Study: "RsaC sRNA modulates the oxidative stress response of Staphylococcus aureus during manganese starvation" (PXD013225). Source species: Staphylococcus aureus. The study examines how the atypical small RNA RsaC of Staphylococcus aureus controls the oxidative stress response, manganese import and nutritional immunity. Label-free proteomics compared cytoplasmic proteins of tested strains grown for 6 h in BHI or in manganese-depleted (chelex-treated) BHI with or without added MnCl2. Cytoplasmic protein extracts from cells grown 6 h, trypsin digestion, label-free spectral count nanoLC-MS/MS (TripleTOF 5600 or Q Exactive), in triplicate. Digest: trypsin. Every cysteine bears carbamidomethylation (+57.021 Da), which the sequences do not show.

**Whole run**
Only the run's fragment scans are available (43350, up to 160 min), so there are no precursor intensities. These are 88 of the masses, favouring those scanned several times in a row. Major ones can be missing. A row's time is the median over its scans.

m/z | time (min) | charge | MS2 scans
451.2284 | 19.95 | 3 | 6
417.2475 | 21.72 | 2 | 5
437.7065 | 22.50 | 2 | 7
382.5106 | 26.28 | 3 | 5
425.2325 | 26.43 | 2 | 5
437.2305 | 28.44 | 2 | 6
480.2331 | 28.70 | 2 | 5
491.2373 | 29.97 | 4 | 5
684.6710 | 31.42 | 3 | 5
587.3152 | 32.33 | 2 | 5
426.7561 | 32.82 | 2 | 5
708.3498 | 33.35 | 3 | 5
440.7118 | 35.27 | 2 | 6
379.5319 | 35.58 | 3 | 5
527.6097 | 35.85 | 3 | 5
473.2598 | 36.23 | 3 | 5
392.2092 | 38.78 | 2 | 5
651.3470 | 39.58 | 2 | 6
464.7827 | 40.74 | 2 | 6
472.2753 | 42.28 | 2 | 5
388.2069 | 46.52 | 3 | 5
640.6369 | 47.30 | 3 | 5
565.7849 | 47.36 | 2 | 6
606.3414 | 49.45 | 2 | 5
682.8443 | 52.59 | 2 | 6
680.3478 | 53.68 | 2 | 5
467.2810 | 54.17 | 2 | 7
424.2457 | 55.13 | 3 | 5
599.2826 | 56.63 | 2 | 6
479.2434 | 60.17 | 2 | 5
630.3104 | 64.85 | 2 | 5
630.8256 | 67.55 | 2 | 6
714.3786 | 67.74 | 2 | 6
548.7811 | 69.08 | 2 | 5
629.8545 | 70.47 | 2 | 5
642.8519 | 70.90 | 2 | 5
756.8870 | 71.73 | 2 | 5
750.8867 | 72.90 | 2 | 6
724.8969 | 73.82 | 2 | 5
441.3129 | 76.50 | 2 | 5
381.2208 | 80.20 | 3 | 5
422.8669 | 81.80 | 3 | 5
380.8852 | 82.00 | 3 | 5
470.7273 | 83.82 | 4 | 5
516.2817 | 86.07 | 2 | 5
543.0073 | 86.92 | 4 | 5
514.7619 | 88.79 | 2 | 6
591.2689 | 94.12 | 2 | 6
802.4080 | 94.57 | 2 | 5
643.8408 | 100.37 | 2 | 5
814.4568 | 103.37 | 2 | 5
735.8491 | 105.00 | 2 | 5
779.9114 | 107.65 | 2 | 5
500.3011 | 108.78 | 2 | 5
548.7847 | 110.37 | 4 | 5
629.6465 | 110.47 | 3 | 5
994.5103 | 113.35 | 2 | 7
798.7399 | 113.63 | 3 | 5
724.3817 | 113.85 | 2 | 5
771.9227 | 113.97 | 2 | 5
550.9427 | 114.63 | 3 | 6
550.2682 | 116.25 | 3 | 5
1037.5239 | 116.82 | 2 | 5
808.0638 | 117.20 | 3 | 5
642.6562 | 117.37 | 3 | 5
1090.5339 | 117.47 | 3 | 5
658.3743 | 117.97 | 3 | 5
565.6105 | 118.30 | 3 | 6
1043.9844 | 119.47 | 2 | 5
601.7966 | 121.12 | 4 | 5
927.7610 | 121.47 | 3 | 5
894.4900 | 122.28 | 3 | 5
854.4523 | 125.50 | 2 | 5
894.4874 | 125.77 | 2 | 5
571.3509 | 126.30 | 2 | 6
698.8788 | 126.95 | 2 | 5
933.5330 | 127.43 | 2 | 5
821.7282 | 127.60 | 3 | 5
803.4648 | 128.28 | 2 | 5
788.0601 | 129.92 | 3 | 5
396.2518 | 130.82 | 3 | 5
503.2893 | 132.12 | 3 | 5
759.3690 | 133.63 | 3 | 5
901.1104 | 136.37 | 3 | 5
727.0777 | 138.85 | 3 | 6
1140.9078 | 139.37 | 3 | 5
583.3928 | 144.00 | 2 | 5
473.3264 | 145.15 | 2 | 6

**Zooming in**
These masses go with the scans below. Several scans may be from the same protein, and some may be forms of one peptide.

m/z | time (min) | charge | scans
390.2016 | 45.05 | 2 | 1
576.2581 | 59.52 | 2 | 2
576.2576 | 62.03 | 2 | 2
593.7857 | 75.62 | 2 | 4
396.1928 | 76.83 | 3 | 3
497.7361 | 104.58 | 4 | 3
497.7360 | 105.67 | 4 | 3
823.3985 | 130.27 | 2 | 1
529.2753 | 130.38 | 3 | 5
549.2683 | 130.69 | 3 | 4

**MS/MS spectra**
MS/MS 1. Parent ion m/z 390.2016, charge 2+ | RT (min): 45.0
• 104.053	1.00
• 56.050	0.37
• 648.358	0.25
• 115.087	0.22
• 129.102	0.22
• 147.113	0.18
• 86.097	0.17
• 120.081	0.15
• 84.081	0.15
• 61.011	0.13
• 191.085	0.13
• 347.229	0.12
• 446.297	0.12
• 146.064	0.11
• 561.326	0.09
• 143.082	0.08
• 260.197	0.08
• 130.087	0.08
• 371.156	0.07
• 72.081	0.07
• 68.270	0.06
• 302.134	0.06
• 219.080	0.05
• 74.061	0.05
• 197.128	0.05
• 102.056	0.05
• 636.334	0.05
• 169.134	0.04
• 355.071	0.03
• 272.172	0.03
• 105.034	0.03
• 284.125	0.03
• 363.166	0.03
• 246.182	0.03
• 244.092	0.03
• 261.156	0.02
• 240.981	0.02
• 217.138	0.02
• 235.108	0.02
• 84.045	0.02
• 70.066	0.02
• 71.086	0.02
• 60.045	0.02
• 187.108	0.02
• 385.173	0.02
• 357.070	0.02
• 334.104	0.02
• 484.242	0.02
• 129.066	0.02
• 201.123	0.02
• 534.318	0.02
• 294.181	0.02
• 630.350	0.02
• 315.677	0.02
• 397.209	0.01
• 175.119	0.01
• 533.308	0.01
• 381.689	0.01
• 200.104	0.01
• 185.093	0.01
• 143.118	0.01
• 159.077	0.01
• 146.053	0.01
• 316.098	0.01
Rank 1: MSDVSLK
How sure: firm, 99%
Fragment ions: 60.045 immonium S; 72.081 immonium V; 84.081 immonium K-NH3; 86.097 immonium L/I; 104.053 immonium M; 129.102 y1-H2O; 130.087 y1-NH3; 147.113 y1; 187.108 int(VS); 191.085 a2; 201.123 int(SL); 219.080 b2; 260.197 y2; 284.125 int(SDV-H2O); 302.134 int(SDV); 315.677 y6-H2O^2; 316.098 b3-H2O; 334.104 b3; 347.229 y3; 381.689 precursor-NH3^2; 446.297 y4; 561.326 y5; 630.350 y6-H2O; 648.358 y6

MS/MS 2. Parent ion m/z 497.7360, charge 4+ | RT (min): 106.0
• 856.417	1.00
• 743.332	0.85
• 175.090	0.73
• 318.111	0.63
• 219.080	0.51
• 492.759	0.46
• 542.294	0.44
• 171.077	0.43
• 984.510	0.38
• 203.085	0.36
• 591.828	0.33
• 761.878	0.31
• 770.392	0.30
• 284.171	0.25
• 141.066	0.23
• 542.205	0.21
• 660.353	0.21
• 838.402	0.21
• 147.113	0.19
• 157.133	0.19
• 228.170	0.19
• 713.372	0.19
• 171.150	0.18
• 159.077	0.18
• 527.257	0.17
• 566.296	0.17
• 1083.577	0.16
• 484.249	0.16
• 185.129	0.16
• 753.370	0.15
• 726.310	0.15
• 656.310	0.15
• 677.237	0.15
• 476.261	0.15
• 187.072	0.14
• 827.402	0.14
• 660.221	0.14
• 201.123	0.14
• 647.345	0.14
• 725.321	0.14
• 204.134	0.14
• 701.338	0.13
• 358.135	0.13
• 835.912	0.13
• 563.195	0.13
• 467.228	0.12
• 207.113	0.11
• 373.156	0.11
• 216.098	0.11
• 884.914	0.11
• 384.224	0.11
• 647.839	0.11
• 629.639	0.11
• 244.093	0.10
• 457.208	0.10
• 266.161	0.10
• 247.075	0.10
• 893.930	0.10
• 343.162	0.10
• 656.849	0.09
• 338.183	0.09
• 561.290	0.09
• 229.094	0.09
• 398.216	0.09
Rank 1: MADMNNEVVKLSEENHK
How sure: firm, 99%
Fragment ions: 147.113 y1; 159.077 int(AD-CO); 175.090 a2; 187.072 int(AD); 201.123 int(LS); 203.085 b2; 216.098 int(NE-CO); 219.080 int(DM-CO); 228.170 int(VK); 229.094 int(NN); 244.093 int(NE); 247.075 int(DM); 266.161 y2-H2O; 284.171 y2; 318.111 b3; 343.162 int(NEV); 358.135 int(NNE); 398.216 y3; 484.249 y8-NH3^2; 492.759 y8^2; 527.257 y4; 542.294 y9^2; 563.195 b5; 591.828 y10^2; 647.345 y11-H2O^2; 647.839 y11-NH3^2; 677.237 b6; 713.372 y12^2; 725.321 y6-H2O; 726.310 y6-NH3; 743.332 y6; 761.878 y13-NH3^2; 770.392 y13^2; 827.402 y14-NH3^2; 835.912 y14^2; 838.402 y7-H2O; 856.417 y7; 884.914 y15-NH3^2; 984.510 y8; 1083.577 y9

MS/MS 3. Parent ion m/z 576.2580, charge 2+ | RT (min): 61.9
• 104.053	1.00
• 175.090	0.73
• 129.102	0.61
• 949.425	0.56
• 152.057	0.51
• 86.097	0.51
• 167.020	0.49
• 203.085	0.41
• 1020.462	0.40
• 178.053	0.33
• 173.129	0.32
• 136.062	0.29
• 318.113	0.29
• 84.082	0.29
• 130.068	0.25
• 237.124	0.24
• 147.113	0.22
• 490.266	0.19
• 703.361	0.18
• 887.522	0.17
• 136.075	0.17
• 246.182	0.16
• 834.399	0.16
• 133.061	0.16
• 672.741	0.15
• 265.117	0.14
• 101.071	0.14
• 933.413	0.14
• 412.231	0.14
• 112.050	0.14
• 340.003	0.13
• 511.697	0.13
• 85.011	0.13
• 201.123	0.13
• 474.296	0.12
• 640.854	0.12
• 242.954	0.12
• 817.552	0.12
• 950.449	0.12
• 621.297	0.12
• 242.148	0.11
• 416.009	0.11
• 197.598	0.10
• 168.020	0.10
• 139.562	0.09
Against scan 2, this peptide measures about 836.41 Da lighter. Recurring here: that scan's b2, b3 and y1.
Rank 1: MADMNN(+0.98)EVVK
How sure: fair, 65%
Could also be: MADMN(+0.98)NEVVK (speculative, 30%)
Fragment ions for the first candidate: 84.082 immonium K-NH3; 104.053 immonium M; 129.102 y1-H2O; 147.113 y1; 175.090 a2; 203.085 b2; 246.182 y2; 318.113 b3; 474.296 y4; 703.361 y6; 834.399 y7; 949.425 y8; 1020.462 y9

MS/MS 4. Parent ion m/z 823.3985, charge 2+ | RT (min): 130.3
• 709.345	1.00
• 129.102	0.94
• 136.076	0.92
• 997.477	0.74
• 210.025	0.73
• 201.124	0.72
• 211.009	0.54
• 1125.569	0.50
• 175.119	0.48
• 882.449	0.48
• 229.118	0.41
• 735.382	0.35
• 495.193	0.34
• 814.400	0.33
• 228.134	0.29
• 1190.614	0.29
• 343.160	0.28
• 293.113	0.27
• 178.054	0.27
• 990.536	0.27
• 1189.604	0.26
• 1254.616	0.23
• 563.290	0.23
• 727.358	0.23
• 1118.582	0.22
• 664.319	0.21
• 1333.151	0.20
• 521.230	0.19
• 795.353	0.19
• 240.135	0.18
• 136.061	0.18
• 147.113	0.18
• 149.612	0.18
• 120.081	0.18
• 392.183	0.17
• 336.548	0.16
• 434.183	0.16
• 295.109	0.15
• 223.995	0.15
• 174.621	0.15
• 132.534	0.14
Rank 1: DIYEKDFEKTMAR
How sure: firm, 99%
Fragment ions: 120.081 immonium F; 136.076 immonium Y; 175.119 y1; 201.124 a2; 229.118 b2; 293.113 int(YE); 392.183 b3; 521.230 b4; 563.290 y9^2; 709.345 y11^2; 735.382 y6; 814.400 precursor-H2O^2; 882.449 y7; 997.477 y8; 1125.569 y9; 1254.616 y10

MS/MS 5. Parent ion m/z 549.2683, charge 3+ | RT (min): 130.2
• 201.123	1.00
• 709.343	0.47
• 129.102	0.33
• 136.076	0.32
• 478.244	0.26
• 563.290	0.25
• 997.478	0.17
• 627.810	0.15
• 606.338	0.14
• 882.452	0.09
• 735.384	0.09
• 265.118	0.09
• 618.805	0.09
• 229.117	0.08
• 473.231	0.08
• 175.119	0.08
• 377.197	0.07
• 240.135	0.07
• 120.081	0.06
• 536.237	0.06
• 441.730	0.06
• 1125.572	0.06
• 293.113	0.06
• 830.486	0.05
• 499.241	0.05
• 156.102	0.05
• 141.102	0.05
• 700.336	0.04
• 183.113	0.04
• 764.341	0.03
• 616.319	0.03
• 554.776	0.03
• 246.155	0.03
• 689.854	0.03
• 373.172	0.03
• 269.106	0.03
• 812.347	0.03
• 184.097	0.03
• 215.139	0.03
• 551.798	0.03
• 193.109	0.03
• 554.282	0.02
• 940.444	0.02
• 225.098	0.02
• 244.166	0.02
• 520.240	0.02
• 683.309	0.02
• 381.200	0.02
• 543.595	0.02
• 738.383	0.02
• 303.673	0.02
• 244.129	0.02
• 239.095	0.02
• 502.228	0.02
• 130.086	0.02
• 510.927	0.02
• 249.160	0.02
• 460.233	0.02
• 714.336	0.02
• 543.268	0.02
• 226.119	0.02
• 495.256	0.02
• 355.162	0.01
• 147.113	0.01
The same neutral mass as scan 4, in a different charge state and at about the same time. The peaks in common include that scan's b2, y1, y6, y7, y8, y9, y9^2 and y11^2.
Rank 1: DIYEKDFEKTMAR
How sure: firm, 99%
Fragment ions: 120.081 immonium F; 136.076 immonium Y; 175.119 y1; 201.123 a2; 229.117 b2; 244.129 int(KD); 246.155 y2; 265.118 int(YE-CO); 293.113 int(YE); 303.673 y5^2; 355.162 int(EKD-H2O); 373.172 int(EKD); 377.197 y3; 441.730 y7^2; 460.233 y4-H2O; 473.231 y11^3; 478.244 y4; 499.241 y8^2; 510.927 y12^3; 520.240 int(EKDF); 536.237 int(YEKD); 543.268 precursor-H2O^3; 543.595 precursor-NH3^3; 554.282 y9-H2O^2; 554.776 y9-NH3^2; 563.290 y9^2; 606.338 y5; 618.805 y10-H2O^2; 627.810 y10^2; 700.336 y11-H2O^2; 709.343 y11^2; 735.384 y6; 764.341 b6; 882.452 y7; 997.478 y8; 1125.572 y9

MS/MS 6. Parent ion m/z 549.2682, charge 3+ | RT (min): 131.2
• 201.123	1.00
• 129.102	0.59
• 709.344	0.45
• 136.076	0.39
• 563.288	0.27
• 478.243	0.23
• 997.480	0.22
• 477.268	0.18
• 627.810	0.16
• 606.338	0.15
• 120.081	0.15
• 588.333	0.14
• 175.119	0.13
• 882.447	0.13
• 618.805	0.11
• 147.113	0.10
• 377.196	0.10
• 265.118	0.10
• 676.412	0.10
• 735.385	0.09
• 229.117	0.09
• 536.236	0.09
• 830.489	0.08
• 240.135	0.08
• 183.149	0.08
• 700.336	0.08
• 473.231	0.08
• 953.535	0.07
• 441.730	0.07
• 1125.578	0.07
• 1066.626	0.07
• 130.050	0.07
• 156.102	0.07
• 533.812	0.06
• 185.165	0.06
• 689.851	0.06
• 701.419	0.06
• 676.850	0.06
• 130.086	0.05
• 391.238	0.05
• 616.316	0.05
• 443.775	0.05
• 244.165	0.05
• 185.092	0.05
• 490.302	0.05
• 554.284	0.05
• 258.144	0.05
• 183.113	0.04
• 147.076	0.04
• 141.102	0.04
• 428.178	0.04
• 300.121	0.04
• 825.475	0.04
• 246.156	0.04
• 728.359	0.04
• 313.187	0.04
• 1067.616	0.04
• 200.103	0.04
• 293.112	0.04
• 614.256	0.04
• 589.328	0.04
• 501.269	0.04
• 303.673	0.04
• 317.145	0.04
The same precursor as scan 5. Recurring here: that scan's y7, y7^2, y8, y9, y9^2, y10^2, y11^2 and y11^3.
Rank 1: DIYEKDFEKTMAR
How sure: firm, 99%
Fragment ions: 120.081 immonium F; 136.076 immonium Y; 175.119 y1; 201.123 a2; 229.117 b2; 240.135 int(EK-H2O); 246.156 y2; 258.144 int(EK); 265.118 int(YE-CO); 293.112 int(YE); 303.673 y5^2; 377.196 y3; 441.730 y7^2; 473.231 y11^3; 478.243 y4; 536.236 int(YEKD); 554.284 y9-H2O^2; 563.288 y9^2; 588.333 y5-H2O; 606.338 y5; 618.805 y10-H2O^2; 627.810 y10^2; 700.336 y11-H2O^2; 709.344 y11^2; 735.385 y6; 882.447 y7; 997.480 y8; 1125.578 y9

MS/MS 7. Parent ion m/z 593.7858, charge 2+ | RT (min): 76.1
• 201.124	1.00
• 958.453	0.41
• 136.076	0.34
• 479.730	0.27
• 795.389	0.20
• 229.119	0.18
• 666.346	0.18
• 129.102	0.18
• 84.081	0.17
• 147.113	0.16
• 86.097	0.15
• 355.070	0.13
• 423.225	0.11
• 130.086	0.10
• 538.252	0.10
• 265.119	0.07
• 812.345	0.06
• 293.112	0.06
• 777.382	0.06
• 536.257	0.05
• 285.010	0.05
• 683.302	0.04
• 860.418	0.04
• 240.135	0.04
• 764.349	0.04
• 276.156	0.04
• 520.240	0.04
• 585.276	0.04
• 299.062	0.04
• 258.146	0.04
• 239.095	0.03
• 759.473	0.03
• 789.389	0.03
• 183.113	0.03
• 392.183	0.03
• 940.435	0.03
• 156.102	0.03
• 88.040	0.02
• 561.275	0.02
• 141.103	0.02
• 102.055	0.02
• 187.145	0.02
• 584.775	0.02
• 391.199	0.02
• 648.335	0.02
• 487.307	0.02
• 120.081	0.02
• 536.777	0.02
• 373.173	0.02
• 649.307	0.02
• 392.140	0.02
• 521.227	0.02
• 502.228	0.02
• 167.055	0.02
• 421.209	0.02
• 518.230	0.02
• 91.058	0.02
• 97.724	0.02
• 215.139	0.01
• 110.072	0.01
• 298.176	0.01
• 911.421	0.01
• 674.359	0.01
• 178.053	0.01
Against scan 4, this peptide measures about 459.23 Da lighter. The peaks in common include scan 4's b2, b3 and b4. Moved by the same mass: scan 4's y6 to 276.156 (y2 here), y7 to 423.225 (y3 here), y8 to 538.252 (y4 here), y9 to 666.346 (y5 here), y10 to 795.389 (y6 here).
Rank 1: DIYEKDFEK
How sure: firm, 99%
Fragment ions: 84.081 immonium K-NH3; 86.097 immonium L/I; 88.040 a1; 102.055 immonium E; 120.081 immonium F; 129.102 y1-H2O; 130.086 y1-NH3; 136.076 immonium Y; 147.113 y1; 201.124 a2; 229.119 b2; 258.146 y2-H2O; 265.119 int(YE-CO); 276.156 y2; 293.112 int(YE); 373.173 int(EKD); 391.199 int(KDF); 392.183 b3; 421.209 int(YEK); 423.225 y3; 479.730 y7^2; 520.240 y4-H2O; 521.227 b4; 538.252 y4; 584.775 precursor-H2O^2; 585.276 precursor-NH3^2; 648.335 y5-H2O; 666.346 y5; 764.349 b6; 777.382 y6-H2O; 795.389 y6; 911.421 b7; 940.435 y7-H2O; 958.453 y7

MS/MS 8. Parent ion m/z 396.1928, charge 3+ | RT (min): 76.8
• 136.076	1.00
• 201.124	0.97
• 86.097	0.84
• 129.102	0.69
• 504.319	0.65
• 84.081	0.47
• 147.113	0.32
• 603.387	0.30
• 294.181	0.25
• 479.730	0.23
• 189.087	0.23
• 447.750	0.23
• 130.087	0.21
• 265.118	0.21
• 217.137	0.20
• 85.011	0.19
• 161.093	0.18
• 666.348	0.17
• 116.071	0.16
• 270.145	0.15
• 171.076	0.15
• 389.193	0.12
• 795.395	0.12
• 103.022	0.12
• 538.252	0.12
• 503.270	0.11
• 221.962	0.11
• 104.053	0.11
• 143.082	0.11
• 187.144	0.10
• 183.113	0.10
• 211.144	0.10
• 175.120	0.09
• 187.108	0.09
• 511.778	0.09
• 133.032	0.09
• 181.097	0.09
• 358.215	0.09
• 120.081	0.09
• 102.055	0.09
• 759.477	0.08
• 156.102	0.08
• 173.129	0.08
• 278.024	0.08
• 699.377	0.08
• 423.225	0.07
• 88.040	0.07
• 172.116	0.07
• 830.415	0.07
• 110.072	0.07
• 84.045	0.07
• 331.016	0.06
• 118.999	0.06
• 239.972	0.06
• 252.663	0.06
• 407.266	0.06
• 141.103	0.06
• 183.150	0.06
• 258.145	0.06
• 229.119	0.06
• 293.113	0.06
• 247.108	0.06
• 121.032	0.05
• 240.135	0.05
Same neutral mass as scan 7, at another charge. Shared peaks include scan 7's b2, y1, y3, y4, y5, y6 and y7^2.
Rank 1: DIYEKDFEK
How sure: firm, 99%
Fragment ions: 84.045 immonium E-H2O; 84.081 immonium K-NH3; 86.097 immonium L/I; 88.040 a1; 102.055 immonium E; 120.081 immonium F; 129.102 y1-H2O; 130.087 y1-NH3; 136.076 immonium Y; 147.113 y1; 201.124 a2; 229.119 b2; 258.145 y2-H2O; 389.193 y6-H2O^2; 423.225 y3; 479.730 y7^2; 538.252 y4; 666.348 y5; 795.395 y6

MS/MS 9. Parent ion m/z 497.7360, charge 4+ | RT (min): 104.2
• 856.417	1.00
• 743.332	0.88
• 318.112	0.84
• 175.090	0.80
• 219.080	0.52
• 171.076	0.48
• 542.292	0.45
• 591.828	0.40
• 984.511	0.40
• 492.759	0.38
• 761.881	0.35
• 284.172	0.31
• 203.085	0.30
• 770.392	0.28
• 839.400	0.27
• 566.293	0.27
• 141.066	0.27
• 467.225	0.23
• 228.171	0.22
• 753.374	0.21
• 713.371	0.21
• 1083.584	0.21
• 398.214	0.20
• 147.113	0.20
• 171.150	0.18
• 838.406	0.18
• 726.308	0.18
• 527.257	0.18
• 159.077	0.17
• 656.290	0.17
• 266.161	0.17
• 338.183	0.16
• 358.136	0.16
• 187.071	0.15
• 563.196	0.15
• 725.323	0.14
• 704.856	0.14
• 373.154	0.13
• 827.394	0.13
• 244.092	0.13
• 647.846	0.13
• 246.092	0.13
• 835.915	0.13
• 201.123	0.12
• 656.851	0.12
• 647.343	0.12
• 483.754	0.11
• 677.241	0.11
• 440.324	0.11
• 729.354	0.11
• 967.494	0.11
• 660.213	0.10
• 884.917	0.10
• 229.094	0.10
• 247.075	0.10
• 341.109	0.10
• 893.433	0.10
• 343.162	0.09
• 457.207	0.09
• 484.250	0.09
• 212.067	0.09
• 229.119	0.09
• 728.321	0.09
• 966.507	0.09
Same precursor as scan 2, but 2 min earlier. The peaks in common include scan 2's y8, y8^2, y9, y9^2, y10^2, y12^2, y13^2 and y14^2.
Rank 1: MADMNNEVVKLSEENHK
How sure: firm, 99%
Fragment ions: 147.113 y1; 159.077 int(AD-CO); 175.090 a2; 187.071 int(AD); 201.123 int(LS); 203.085 b2; 219.080 int(DM-CO); 228.171 int(VK); 229.094 int(NN); 229.119 int(EV); 244.092 int(NE); 246.092 int(MN); 247.075 int(DM); 266.161 y2-H2O; 284.172 y2; 318.112 b3; 343.162 int(NEV); 358.136 int(NNE); 398.214 y3; 440.324 int(VVKL); 457.207 int(NNEV); 483.754 y8-H2O^2; 484.250 y8-NH3^2; 492.759 y8^2; 527.257 y4; 542.292 y9^2; 563.196 b5; 591.828 y10^2; 647.343 y11-H2O^2; 647.846 y11-H2O^2+i; 660.213 b6-NH3; 677.241 b6; 704.856 y12-NH3^2; 713.371 y12^2; 725.323 y6-H2O; 726.308 y6-NH3; 743.332 y6; 761.881 y13-NH3^2; 770.392 y13^2; 827.394 y14-NH3^2; 835.915 y14^2; 838.406 y7-H2O; 856.417 y7; 884.917 y15-NH3^2; 893.433 y15^2; 966.507 y8-H2O; 984.511 y8; 1083.584 y9

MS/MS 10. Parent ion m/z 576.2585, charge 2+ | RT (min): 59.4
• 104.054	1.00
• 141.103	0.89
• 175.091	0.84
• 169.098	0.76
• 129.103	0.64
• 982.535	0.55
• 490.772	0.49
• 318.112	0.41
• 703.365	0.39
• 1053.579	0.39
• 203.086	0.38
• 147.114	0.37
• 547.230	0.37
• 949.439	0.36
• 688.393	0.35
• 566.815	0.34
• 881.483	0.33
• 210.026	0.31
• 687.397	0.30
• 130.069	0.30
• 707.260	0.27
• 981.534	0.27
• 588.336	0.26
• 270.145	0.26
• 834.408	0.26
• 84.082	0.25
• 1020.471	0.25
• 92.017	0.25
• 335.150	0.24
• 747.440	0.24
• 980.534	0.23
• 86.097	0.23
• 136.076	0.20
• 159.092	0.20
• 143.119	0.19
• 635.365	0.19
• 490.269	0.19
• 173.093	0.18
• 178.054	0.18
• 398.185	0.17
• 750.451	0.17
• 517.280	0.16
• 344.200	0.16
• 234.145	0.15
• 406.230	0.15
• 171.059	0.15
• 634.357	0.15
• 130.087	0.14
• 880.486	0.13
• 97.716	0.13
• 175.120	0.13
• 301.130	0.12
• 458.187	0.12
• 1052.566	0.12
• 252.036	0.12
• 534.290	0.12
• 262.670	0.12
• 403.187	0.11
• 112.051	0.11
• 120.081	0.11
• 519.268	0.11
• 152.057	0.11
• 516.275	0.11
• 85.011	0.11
Against scan 2, the neutral mass is about 836.41 Da lighter. The peaks in common include scan 2's b2, b3 and y1.
Rank 1: MADMN(+0.98)NEVVK
How sure: good, 90%
Could also be: MADMNN(+0.98)EVVK (speculative, 5%)
Fragment ions for the first candidate: 84.082 immonium K-NH3; 104.054 immonium M; 129.103 y1-H2O; 130.087 y1-NH3; 147.114 y1; 175.091 a2; 203.086 b2; 318.112 b3; 458.187 int(N(+0.98)NEV); 588.336 y5; 703.365 y6; 834.408 y7; 949.439 y8; 1020.471 y9

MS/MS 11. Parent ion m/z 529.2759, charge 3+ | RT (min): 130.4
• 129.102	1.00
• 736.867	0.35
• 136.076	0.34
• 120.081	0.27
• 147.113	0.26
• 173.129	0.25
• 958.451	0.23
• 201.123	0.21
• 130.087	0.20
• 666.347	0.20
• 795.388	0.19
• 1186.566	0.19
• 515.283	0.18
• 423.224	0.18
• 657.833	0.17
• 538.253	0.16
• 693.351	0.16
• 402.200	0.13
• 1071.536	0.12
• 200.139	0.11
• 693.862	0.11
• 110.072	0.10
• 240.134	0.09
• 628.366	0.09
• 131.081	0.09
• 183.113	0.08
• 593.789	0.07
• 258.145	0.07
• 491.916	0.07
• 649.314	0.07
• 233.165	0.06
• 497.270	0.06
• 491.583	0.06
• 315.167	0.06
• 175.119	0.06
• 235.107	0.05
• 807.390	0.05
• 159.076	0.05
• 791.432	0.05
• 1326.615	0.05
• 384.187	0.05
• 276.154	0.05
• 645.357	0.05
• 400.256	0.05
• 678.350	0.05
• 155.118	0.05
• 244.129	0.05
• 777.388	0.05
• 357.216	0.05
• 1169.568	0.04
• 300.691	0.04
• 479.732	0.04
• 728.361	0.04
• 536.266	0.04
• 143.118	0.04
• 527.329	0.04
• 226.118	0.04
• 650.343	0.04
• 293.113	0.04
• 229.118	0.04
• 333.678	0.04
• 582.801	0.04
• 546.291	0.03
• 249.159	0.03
Compared with scan 7, this peptide measures about 399.25 Da heavier. Shared peaks include that scan's y1, y2, y3, y4, y5, y6, y7 and y7^2. Shifted by that mass: scan 7's b2 to 628.366 (b6 here), b3 to 791.432 (b7 here).
Rank 1: LSAKDIYEKDFEK
How sure: firm, 99%
Fragment ions: 120.081 immonium F; 129.102 y1-H2O; 130.087 y1-NH3; 131.081 int(SA-CO); 136.076 immonium Y; 147.113 y1; 159.076 int(SA); 173.129 a2; 183.113 b2-H2O; 200.139 int(AK); 201.123 b2; 229.118 int(DI); 244.129 int(KD); 258.145 b5^2; 276.154 y2; 293.113 int(YE); 315.167 int(AKD); 333.678 y5^2; 357.216 int(KDI); 400.256 b4; 402.200 int(SAKD); 423.224 y3; 479.732 y7^2; 491.583 y12^3; 491.916 y12^3+i; 497.270 b5-H2O; 515.283 b5; 538.253 y4; 593.789 y9^2; 628.366 b6; 649.314 y5-NH3; 657.833 y10^2; 666.347 y5; 693.351 y11^2; 728.361 y12-NH3^2; 736.867 y12^2; 791.432 b7; 795.388 y6; 958.451 y7; 1071.536 y8; 1186.566 y9

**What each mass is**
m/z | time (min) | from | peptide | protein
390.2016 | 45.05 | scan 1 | MSDVSLK | gpsB
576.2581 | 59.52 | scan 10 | MADMN(+0.98)NEVVK (site uncertain) | gpsB
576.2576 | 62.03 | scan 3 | MADMNN(+0.98)EVVK (site uncertain) | gpsB
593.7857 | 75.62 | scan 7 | DIYEKDFEK | gpsB
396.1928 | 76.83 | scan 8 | DIYEKDFEK | gpsB
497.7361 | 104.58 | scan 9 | MADMNNEVVKLSEENHK | gpsB
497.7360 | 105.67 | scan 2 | MADMNNEVVKLSEENHK | gpsB
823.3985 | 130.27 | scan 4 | DIYEKDFEKTMAR | gpsB
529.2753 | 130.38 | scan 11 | LSAKDIYEKDFEK | gpsB
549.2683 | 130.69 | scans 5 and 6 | DIYEKDFEKTMAR | gpsB

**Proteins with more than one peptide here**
- Scans 1, 2, 3, 4, 5, 6, 7, 8, 9, 10 and 11: 6 peptides of Cell cycle protein GpsB (gpsB, Q99U42). These scans cover residues 1-24 and 45-61 of its 114 residues.